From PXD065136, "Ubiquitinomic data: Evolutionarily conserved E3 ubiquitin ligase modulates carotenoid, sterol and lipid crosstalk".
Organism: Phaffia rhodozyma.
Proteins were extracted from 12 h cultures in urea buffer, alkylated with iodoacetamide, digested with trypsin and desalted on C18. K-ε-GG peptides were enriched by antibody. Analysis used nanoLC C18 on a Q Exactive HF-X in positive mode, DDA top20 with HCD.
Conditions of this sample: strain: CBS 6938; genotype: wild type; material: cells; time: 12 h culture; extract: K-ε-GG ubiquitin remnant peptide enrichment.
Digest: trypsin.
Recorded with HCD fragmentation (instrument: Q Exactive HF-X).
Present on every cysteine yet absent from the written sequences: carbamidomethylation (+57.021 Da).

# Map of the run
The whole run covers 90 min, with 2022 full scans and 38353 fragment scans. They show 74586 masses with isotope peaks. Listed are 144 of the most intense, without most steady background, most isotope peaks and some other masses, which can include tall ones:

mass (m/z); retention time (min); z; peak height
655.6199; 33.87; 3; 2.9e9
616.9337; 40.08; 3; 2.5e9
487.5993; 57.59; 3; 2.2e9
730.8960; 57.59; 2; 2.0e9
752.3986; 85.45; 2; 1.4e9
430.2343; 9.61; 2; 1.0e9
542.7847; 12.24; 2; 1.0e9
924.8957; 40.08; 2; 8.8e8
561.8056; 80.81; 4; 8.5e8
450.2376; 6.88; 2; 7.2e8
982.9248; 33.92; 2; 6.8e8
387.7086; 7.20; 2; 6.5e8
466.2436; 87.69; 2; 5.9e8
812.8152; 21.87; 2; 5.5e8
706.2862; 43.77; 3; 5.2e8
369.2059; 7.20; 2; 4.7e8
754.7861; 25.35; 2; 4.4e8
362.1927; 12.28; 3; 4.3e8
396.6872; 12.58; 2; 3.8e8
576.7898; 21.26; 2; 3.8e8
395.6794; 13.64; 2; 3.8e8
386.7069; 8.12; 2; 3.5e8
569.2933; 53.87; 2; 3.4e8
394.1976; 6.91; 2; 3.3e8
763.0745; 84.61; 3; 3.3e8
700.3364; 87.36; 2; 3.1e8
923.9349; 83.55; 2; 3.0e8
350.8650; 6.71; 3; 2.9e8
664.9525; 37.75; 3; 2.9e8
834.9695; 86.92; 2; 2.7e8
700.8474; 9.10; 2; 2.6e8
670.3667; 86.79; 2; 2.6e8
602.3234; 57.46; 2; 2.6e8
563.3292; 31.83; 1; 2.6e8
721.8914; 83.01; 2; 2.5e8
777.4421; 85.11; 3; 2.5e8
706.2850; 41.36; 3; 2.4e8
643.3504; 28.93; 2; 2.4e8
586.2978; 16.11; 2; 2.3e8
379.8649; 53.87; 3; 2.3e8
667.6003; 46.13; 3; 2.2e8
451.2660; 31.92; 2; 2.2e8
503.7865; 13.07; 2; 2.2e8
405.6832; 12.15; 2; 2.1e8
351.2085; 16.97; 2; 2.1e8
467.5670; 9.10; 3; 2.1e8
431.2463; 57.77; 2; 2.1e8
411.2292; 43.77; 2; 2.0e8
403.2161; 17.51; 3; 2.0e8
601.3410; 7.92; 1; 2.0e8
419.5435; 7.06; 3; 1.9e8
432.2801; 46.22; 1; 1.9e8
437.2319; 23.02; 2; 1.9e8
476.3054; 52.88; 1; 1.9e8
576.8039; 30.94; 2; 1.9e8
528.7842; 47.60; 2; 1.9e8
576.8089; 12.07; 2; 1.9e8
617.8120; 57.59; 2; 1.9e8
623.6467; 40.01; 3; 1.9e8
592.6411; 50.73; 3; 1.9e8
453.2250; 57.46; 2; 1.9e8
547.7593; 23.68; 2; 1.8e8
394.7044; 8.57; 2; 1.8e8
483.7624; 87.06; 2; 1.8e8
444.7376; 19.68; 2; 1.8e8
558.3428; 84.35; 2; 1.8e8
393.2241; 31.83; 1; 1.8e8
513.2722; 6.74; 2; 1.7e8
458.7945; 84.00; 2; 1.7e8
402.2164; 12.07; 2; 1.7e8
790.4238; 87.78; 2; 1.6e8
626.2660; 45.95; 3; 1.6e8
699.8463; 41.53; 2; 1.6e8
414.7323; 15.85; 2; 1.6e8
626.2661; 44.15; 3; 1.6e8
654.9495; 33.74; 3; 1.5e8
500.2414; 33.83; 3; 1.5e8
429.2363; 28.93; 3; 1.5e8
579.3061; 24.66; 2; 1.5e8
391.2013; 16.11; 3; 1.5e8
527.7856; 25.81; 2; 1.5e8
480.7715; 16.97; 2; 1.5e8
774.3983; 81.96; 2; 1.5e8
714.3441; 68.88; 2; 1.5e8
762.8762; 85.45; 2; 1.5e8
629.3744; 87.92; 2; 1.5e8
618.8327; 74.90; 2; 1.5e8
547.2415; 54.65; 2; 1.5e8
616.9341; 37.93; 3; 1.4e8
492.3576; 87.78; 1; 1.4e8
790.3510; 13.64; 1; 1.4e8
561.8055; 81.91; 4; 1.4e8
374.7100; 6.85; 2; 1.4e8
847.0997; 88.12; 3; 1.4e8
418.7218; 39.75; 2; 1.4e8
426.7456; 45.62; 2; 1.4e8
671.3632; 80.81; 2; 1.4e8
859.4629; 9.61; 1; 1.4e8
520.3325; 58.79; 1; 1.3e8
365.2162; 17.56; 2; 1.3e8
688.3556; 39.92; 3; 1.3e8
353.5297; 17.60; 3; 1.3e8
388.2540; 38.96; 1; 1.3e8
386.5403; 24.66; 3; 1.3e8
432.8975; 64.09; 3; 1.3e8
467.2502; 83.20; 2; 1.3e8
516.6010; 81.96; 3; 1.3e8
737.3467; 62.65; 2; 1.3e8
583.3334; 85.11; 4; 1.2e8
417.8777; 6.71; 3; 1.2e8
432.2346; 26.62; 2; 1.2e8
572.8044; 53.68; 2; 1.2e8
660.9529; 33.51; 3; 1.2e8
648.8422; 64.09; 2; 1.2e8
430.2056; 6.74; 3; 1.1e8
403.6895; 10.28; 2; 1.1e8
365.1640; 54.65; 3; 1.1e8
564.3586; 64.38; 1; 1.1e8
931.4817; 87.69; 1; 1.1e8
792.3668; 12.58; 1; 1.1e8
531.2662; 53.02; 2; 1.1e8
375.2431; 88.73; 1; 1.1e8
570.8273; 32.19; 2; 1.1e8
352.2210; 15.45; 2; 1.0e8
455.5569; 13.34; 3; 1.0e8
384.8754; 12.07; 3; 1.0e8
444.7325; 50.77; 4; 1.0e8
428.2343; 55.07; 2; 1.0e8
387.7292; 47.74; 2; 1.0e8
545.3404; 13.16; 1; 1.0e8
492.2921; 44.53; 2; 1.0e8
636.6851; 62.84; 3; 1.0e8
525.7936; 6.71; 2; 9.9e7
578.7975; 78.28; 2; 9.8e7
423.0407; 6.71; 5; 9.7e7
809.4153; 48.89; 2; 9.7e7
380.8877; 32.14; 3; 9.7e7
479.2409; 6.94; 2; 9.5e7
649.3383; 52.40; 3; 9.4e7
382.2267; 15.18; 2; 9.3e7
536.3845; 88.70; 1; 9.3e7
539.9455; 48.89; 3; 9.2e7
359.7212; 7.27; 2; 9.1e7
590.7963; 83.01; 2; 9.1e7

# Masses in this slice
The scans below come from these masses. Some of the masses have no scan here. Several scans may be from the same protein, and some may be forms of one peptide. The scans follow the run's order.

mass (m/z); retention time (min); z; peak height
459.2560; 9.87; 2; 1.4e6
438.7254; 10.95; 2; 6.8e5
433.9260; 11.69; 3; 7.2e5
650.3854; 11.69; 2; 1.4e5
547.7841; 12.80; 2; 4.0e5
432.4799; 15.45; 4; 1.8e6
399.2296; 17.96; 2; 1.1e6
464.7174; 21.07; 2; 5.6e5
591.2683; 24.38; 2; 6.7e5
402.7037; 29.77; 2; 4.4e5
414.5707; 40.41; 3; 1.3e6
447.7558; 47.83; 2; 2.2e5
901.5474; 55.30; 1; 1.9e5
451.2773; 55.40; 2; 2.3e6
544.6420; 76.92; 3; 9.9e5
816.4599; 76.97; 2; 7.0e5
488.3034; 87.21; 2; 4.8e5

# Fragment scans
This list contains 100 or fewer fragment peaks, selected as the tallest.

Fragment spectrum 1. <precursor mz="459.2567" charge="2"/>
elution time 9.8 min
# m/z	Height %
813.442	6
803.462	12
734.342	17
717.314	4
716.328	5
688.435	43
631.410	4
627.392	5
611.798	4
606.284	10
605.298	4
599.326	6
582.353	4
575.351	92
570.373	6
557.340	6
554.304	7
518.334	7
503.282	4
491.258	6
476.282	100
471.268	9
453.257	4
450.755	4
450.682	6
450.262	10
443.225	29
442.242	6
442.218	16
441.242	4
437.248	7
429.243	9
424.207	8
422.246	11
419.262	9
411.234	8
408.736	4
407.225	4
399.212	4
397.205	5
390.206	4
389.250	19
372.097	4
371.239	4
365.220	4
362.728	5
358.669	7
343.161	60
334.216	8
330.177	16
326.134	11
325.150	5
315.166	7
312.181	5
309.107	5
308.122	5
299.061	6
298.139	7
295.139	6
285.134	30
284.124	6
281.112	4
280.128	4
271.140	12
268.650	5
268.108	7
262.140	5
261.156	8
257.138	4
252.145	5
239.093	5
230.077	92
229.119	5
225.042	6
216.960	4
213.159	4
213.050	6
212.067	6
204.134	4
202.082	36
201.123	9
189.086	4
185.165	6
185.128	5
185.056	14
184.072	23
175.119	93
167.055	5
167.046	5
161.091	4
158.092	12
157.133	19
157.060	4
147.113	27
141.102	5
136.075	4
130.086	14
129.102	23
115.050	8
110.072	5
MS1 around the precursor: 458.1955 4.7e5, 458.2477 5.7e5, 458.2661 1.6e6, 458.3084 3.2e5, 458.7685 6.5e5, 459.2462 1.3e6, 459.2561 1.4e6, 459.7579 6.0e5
Rank 1: NDLVSK[+114.0429]K
Confidence in the match: 99%
Source protein: GTP-binding protein ypt1 (A0A0F7SVC8, Phaffia rhodozyma)
Assignments:
- y(1)-18, 129.102
- y(1)-17, 130.086
- y(1), 147.113
- internal LV-28, 185.165
- internal DL-28, 201.123
- a(2), 202.082
- b(2)-18, 212.067
- b(2)-17, 213.050
- internal LV, 213.159
- internal DL, 229.119
- b(2), 230.077
- a(3), 315.166
- b(3)-18, 325.150
- b(3)-17, 326.134
- internal SK[+114.0429], 330.177
- b(3), 343.161
- y(2)-18, 371.239
- y(2), 389.250
- internal VSK[+114.0429]-18, 411.234
- internal VSK[+114.0429], 429.243
- y(3), 476.282
- y(4)-18, 557.340
- y(4), 575.351
- y(5), 688.435
- y(6), 803.462

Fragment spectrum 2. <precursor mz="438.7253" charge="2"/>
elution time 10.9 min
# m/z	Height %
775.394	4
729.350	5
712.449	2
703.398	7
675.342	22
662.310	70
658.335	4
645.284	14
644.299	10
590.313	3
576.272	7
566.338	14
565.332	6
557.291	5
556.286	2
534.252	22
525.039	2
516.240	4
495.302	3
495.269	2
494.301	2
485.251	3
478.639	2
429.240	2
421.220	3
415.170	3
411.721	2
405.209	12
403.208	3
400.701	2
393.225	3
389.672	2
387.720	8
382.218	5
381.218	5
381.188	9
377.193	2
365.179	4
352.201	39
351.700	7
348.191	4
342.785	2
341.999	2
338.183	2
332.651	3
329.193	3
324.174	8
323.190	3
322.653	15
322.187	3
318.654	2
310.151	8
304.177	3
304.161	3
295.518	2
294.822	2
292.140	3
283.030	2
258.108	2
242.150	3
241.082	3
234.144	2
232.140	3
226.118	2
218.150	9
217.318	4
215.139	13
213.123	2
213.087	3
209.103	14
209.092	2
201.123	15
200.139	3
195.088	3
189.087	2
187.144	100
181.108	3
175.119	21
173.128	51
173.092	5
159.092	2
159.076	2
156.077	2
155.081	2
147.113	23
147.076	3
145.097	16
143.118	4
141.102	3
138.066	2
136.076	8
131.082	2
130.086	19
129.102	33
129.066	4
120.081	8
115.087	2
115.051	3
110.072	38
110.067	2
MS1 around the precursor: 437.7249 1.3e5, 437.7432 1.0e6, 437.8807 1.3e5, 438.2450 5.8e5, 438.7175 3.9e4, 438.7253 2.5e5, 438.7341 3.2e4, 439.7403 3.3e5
Rank 1: TLQETER
Confidence in the match: 99%
Source protein: Nucleolar complex-associated protein 3 (A0A0F7SE91, Phaffia rhodozyma)
Assignments:
- y(1), 175.119
- a(2), 187.144
- b(2), 215.139
- y(2), 304.161
- y(5)-18^2, 322.653
- y(3), 405.209
- y(4)-18, 516.240
- y(4), 534.252
- y(5)-18, 644.299
- y(5)-17, 645.284
- y(5), 662.310
- y(6), 775.394

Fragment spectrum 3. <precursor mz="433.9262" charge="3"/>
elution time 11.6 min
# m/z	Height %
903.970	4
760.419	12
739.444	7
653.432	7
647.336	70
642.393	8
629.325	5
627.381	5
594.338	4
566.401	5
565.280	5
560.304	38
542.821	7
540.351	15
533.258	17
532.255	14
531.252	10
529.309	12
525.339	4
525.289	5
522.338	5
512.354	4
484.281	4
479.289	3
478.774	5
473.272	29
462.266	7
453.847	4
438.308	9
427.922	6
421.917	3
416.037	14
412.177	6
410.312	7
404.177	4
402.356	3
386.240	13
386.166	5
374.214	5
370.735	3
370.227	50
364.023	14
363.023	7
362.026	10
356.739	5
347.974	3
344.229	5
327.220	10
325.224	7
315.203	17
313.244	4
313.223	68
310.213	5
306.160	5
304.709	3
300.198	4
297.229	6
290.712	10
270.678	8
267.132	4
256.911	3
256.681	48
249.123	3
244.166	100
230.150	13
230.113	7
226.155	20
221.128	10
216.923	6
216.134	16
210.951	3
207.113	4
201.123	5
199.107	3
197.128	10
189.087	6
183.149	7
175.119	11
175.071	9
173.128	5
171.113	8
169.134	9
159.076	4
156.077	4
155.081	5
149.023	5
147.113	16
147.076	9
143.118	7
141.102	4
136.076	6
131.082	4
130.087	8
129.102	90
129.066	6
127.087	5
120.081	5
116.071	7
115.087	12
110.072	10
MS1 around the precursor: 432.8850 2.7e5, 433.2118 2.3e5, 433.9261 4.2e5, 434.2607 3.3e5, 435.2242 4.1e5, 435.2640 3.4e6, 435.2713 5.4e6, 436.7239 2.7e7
Rank 1: SKKPVLSSSAAPK
Confidence in the match: 99%
Source protein: Nucleolar complex-associated protein 3 (A0A0F7SE91, Phaffia rhodozyma)
Assignments:
- y(1)-18, 129.102
- y(1)-17, 130.087
- y(1), 147.113
- b(2)-17, 199.107
- b(2), 216.134
- y(2)-18, 226.155
- internal SAA, 230.113
- y(2), 244.166
- b(5)^2, 270.678
- internal PVL, 310.213
- y(3), 315.203
- internal KPV, 325.224
- b(6)^2, 327.220
- b(3), 344.229
- b(7)^2, 370.735
- y(4), 386.240
- parent-18^3, 427.922
- internal KPVL, 438.308
- y(5), 473.272
- y(10)^2, 478.774
- b(10)-18^2, 484.281
- a(5), 512.354
- b(5)-18, 522.338
- b(5), 540.351
- y(11)^2, 542.821
- y(6), 560.304
- y(7)-18, 629.325
- y(7), 647.336
- b(6), 653.432
- y(8), 760.419

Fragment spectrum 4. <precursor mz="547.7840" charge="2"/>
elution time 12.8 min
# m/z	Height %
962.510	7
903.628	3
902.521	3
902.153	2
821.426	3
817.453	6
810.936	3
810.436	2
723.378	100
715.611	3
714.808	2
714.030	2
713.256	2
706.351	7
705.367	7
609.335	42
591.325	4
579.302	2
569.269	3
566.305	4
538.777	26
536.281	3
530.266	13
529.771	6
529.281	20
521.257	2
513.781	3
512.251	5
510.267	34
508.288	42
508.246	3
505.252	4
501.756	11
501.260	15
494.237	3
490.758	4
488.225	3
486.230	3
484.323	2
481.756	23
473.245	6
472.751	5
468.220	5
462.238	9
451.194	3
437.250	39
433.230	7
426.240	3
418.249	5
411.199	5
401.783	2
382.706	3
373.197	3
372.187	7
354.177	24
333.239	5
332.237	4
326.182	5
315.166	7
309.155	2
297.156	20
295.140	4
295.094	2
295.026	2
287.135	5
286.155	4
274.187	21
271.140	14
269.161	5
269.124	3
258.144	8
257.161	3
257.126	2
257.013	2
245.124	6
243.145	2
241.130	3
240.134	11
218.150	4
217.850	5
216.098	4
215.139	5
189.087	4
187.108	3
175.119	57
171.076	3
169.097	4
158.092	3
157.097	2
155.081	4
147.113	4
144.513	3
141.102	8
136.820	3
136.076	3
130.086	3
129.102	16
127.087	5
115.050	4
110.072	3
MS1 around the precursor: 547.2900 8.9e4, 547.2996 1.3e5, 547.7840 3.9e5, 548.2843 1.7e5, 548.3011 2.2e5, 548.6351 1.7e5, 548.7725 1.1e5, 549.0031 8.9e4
Rank 1: no peptide assigned

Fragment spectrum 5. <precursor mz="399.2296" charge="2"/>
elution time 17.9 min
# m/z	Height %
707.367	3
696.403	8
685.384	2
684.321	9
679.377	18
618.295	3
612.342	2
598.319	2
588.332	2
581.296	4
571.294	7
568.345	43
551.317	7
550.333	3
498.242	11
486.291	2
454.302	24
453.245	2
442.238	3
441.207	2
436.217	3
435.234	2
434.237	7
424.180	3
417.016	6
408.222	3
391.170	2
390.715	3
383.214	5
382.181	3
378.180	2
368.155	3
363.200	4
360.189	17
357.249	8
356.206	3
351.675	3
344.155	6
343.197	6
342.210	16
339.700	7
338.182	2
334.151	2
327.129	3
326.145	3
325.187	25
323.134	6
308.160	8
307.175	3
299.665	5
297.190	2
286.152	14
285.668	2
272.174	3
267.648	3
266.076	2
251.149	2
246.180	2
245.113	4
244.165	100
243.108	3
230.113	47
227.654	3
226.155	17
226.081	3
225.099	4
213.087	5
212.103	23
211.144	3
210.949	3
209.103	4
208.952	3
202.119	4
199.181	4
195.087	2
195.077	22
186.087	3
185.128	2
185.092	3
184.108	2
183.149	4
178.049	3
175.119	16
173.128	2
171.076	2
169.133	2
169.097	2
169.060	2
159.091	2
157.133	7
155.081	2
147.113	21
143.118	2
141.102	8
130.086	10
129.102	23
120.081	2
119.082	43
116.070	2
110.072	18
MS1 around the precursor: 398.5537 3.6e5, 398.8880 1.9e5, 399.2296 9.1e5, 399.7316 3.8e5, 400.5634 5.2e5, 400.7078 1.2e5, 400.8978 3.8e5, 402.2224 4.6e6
Rank 1: TQNPLPK
Confidence in the match: 99%
Source protein: Nucleolar complex-associated protein 3 (A0A0F7SE91, Phaffia rhodozyma)
Assignments:
- y(1)-18, 129.102
- y(1)-17, 130.086
- y(1), 147.113
- internal PL-28, 183.149
- a(2), 202.119
- internal PL, 211.144
- b(2)-18, 212.103
- b(2)-17, 213.087
- y(2)-18, 226.155
- y(4)^2, 227.654
- b(2), 230.113
- internal QN, 243.108
- y(2), 244.165
- internal NPL, 325.187
- b(3)-18, 326.145
- b(3)-17, 327.129
- b(3), 344.155
- y(3), 357.249
- parent-17^2, 390.715
- b(4)-17, 424.180
- b(4), 441.207
- internal QNPL, 453.245
- y(4), 454.302
- y(5)-17, 551.317
- y(5), 568.345
- y(6)-17, 679.377
- y(6), 696.403

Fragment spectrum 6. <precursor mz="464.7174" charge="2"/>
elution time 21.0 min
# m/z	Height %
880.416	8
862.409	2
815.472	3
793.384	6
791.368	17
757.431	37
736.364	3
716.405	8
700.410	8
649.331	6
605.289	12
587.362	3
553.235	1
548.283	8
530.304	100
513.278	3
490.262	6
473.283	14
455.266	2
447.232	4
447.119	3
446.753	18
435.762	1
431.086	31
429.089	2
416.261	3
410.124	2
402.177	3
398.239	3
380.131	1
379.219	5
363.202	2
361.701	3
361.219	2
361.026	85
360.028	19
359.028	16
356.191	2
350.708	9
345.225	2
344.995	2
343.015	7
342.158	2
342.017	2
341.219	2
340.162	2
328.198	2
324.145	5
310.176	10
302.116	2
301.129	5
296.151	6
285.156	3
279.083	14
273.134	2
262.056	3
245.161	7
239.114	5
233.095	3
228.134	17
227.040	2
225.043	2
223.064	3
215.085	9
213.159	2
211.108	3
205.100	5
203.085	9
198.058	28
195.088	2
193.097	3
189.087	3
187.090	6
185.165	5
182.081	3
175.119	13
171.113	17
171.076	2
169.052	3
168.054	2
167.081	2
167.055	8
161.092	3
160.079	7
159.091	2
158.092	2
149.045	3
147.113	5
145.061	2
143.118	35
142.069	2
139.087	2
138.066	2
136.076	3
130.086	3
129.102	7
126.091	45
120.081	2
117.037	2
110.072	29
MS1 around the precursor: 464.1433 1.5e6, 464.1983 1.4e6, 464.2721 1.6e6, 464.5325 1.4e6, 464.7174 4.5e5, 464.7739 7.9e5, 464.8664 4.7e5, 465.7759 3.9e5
Rank 1: HWDESVR
Confidence in the match: 90%
Source protein: Nucleolar complex-associated protein 3 (A0A0F7SE91, Phaffia rhodozyma)
Assignments:
- imm(H), 110.072
- y(1)-17, 158.092
- imm(W), 159.091
- y(1), 175.119
- a(2), 296.151
- b(2), 324.145
- y(3), 361.219
- y(4), 490.262
- y(5), 605.289
- y(6), 791.368

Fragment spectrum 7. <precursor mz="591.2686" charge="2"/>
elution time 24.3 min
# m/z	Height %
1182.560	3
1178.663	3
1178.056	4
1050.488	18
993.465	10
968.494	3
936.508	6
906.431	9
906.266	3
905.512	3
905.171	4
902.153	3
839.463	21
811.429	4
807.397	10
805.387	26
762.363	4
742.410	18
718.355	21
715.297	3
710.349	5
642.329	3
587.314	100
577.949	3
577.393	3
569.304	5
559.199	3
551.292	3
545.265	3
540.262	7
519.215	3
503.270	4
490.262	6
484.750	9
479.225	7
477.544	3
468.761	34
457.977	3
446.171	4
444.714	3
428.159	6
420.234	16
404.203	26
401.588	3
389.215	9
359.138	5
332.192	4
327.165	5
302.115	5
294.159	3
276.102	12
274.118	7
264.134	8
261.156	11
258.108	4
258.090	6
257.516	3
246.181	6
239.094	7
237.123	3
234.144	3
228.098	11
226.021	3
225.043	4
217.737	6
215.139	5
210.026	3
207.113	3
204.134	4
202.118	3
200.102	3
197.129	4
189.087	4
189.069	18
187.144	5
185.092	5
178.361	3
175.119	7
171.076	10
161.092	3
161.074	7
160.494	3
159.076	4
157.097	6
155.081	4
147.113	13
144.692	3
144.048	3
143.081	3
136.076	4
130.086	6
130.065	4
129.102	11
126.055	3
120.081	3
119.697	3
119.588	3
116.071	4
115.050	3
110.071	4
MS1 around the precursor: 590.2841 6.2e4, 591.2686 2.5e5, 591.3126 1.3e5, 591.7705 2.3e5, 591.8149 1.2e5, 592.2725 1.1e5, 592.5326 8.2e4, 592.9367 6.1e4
Rank 1: MGSTSMPTGAGGK
Confidence in the match: 99%
Source protein: GTP-binding protein ypt1 (A0A0F7SVC8, Phaffia rhodozyma)
Assignments:
- internal GG, 115.050
- y(1)-18, 129.102
- y(1)-17, 130.086
- y(1), 147.113
- internal TG, 159.076
- a(2), 161.074
- internal ST-28, 161.092
- internal ST-18, 171.076
- b(2), 189.069
- internal ST, 189.087
- y(2), 204.134
- y(6)-17^2, 237.123
- b(3)-18, 258.090
- y(3), 261.156
- b(3), 276.102
- y(7)^2, 294.159
- internal PTGA, 327.165
- y(4), 332.192
- b(4)-18, 359.138
- y(5), 389.215
- y(10)-18^2, 444.714
- b(5)-18, 446.171
- y(6), 490.262
- y(7)-18, 569.304
- y(7), 587.314
- y(8), 718.355
- y(9), 805.387
- y(10), 906.431
- y(11), 993.465
- y(12), 1050.488

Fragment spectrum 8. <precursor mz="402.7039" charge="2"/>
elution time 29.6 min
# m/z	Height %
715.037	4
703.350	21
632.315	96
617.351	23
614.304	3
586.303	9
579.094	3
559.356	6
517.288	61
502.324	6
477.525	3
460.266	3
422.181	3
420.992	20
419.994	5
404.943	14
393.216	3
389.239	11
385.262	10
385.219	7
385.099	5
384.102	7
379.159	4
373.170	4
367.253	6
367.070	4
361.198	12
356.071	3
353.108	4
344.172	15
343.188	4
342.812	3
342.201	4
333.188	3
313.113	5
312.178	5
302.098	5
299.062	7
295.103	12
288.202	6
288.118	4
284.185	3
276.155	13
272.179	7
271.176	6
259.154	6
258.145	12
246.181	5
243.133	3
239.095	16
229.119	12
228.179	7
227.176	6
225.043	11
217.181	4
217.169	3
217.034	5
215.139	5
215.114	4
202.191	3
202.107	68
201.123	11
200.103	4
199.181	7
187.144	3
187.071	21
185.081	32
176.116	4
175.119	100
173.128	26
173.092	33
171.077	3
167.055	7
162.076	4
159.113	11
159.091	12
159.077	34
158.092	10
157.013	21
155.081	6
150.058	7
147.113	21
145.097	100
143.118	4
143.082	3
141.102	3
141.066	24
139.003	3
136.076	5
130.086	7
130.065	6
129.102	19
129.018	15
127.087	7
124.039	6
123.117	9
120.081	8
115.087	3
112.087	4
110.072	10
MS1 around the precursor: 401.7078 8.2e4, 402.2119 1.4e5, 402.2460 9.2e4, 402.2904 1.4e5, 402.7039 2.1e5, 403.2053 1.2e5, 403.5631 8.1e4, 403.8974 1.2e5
Rank 1: TADGVWR
Confidence in the match: 99%
Source protein: Nucleolar complex-associated protein 3 (A0A0F7SE91, Phaffia rhodozyma)
Assignments:
- imm(R-17), 112.087
- a(2), 145.097
- b(2)-18, 155.081
- y(1)-17, 158.092
- imm(W), 159.091
- b(2), 173.092
- y(1), 175.119
- b(3), 288.118
- y(2)-18, 343.188
- y(2)-17, 344.172
- y(2), 361.198
- y(3), 460.266
- y(4), 517.288
- y(5)-18, 614.304
- y(5), 632.315
- y(6), 703.350

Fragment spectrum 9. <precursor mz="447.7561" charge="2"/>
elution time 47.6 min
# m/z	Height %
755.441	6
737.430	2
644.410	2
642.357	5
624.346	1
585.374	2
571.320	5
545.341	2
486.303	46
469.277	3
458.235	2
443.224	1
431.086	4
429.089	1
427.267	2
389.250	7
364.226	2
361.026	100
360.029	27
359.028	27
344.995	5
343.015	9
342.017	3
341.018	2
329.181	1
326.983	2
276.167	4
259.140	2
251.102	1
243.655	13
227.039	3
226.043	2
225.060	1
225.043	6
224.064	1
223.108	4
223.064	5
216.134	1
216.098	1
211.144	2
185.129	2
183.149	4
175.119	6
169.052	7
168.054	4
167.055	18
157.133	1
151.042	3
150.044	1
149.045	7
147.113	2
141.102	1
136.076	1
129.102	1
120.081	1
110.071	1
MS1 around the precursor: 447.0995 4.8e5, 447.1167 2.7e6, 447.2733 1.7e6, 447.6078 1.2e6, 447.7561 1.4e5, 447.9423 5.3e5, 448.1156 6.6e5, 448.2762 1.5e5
Rank 1: unassigned

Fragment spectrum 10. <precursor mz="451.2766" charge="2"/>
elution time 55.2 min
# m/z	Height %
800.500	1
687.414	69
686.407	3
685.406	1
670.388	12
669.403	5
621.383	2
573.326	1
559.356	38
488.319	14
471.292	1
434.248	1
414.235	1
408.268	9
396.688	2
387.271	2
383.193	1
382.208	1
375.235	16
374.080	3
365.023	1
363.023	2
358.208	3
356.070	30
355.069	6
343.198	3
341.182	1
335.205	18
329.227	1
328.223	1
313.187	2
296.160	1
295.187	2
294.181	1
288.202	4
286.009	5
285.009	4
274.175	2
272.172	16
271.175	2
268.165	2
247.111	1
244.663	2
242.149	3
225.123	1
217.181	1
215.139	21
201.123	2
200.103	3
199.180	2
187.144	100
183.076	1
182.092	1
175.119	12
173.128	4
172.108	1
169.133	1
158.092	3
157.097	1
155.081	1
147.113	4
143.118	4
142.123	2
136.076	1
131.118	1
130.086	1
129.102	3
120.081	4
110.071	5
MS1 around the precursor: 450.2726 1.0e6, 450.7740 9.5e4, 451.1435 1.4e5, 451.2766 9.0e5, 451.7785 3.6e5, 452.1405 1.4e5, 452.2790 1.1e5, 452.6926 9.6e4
Rank 1: TLQALSIR
Confidence in the match: 99%
Source protein: Probable rho2-gtp binding protein rho2 (A0A0F7SXW2, Phaffia rhodozyma)
Assignments:
- y(1)-17, 158.092
- internal QA-28, 172.108
- internal LS-28, 173.128
- y(1), 175.119
- a(2), 187.144
- internal QA, 200.103
- internal LS, 201.123
- b(2), 215.139
- internal LQ, 242.149
- y(4)^2, 244.663
- y(2)-17, 271.175
- y(2), 288.202
- internal LQA, 313.187
- y(6)-18^2, 335.205
- b(3), 343.198
- y(3)-17, 358.208
- y(3), 375.235
- b(4), 414.235
- y(4)-17, 471.292
- y(4), 488.319
- y(5), 559.356
- y(6)-18, 669.403
- y(6)-17, 670.388
- y(6), 687.414
- y(7), 800.500

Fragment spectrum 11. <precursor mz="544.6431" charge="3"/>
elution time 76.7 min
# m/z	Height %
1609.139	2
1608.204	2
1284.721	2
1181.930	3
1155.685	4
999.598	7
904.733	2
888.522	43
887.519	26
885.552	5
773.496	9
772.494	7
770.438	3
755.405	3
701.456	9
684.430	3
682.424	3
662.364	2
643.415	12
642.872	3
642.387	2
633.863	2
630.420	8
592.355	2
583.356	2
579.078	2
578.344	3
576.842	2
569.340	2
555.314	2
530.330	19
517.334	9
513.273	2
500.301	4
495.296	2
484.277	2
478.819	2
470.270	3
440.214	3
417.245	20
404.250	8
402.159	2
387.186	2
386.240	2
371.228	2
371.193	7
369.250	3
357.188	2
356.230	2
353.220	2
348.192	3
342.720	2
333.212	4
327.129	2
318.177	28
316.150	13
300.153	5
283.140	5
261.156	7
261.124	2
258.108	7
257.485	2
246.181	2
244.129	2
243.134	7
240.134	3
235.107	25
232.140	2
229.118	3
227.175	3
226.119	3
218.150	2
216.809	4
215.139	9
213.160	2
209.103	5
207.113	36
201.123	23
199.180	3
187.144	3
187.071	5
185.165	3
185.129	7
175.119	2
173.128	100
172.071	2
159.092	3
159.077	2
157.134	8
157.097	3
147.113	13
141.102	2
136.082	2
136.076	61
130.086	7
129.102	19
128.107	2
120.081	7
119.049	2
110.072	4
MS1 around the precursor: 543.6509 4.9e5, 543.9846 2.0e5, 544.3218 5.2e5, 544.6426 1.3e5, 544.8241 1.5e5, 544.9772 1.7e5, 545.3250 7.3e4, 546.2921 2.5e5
Rank 1: YAIEGVNK[+114.0429]LLVGNK
Confidence in the match: 99%
Source protein: GTP-binding protein ypt1 (A0A0F7SVC8, Phaffia rhodozyma)
Assignments:
- y(1)-18, 129.102
- y(1)-17, 130.086
- imm(Y), 136.076
- y(1), 147.113
- a(2), 207.113
- b(2), 235.107
- y(2)-17, 244.129
- y(2), 261.156
- internal IEG, 300.153
- y(3), 318.177
- b(3), 348.192
- internal AIEG, 371.193
- y(4), 417.245
- internal NK[+114.0429]L, 470.270
- y(8)^2, 500.301
- y(5), 530.330
- internal VNK[+114.0429]L, 569.340
- y(10)^2, 578.344
- internal NK[+114.0429]LL, 583.356
- y(11)-18^2, 633.863
- y(11)^2, 642.872
- y(6), 643.415
- y(7), 885.552
- y(8), 999.598
- y(10), 1155.685
- y(11), 1284.721

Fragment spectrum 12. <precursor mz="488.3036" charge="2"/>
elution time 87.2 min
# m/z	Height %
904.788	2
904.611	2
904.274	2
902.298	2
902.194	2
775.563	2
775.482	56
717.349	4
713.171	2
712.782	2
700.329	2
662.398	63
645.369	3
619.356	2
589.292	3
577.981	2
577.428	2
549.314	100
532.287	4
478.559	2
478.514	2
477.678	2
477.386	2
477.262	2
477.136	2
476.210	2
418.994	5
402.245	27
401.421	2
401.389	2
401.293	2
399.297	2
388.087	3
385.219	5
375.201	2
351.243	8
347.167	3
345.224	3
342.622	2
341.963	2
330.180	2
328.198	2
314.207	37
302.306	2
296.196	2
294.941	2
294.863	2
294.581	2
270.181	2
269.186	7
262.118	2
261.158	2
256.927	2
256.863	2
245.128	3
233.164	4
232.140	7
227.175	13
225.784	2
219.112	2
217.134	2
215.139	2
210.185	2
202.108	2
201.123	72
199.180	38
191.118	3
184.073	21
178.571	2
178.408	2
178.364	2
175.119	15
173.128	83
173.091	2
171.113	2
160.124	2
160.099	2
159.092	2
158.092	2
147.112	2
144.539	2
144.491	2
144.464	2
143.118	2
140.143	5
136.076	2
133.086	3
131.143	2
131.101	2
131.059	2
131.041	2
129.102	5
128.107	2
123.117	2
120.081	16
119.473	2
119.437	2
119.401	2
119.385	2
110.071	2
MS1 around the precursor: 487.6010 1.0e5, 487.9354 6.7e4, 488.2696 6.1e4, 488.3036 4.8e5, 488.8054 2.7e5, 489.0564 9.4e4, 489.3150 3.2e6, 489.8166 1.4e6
Rank 1: SLLIFGGLR
Confidence in the match: 99%
Source protein: Muskelin (A0A0F7SQD2, Phaffia rhodozyma)
Assignments:
- imm(F), 120.081
- internal GL-28, 143.118
- y(1)-17, 158.092
- internal GL, 171.113
- a(2), 173.128
- y(1), 175.119
- internal LL-28, 199.180
- b(2), 201.123
- internal LL, 227.175
- internal IF-28, 233.164
- internal IF, 261.158
- internal FGG, 262.118
- b(3)-18, 296.196
- b(3), 314.207
- y(3)-17, 328.198
- y(3), 345.224
- internal IFGG, 375.201
- y(4)-17, 385.219
- y(4), 402.245
- y(5)-17, 532.287
- y(5), 549.314
- y(6)-17, 645.369
- y(6), 662.398
- y(7), 775.482

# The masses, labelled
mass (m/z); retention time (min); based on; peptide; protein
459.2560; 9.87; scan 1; NDLVSK[+114.0429]K; GTP-binding protein ypt1 (A0A0F7SVC8)
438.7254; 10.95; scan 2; TLQETER; Nucleolar complex-associated protein 3 (A0A0F7SE91)
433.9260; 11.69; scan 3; SKKPVLSSSAAPK; Nucleolar complex-associated protein 3 (A0A0F7SE91)
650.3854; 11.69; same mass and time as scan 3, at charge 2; SKKPVLSSSAAPK; Nucleolar complex-associated protein 3 (A0A0F7SE91)
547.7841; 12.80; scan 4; unlabelled; -
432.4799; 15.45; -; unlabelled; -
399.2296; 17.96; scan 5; TQNPLPK; Nucleolar complex-associated protein 3 (A0A0F7SE91)
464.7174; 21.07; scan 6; HWDESVR; Nucleolar complex-associated protein 3 (A0A0F7SE91)
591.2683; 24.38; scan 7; MGSTSMPTGAGGK; GTP-binding protein ypt1 (A0A0F7SVC8)
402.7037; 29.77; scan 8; TADGVWR; Nucleolar complex-associated protein 3 (A0A0F7SE91)
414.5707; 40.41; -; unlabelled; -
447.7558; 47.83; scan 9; unlabelled; -
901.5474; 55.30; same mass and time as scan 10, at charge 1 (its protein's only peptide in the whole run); TLQALSIR; Probable rho2-gtp binding protein rho2 (A0A0F7SXW2) (rests on one peptide)
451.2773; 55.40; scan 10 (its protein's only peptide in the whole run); TLQALSIR; Probable rho2-gtp binding protein rho2 (A0A0F7SXW2) (rests on one peptide)
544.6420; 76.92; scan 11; YAIEGVNK[+114.0429]LLVGNK; GTP-binding protein ypt1 (A0A0F7SVC8)
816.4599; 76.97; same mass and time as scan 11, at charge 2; YAIEGVNK[+114.0429]LLVGNK; GTP-binding protein ypt1 (A0A0F7SVC8)
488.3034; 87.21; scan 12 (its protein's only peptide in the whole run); SLLIFGGLR; Muskelin (A0A0F7SQD2) (rests on one peptide)

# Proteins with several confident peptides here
- Scans 1, 7 and 11: 3 peptides of GTP-binding protein ypt1 (A0A0F7SVC8, Phaffia rhodozyma). These scans cover residues 110-130 and 174-186 of its 205 residues.
- Scans 2, 3, 5, 6 and 8: 5 peptides of Nucleolar complex-associated protein 3 (A0A0F7SE91, Phaffia rhodozyma). These scans cover residues 20-32, 114-120, 127-133, 871-877 and 902-908 of its 920 residues.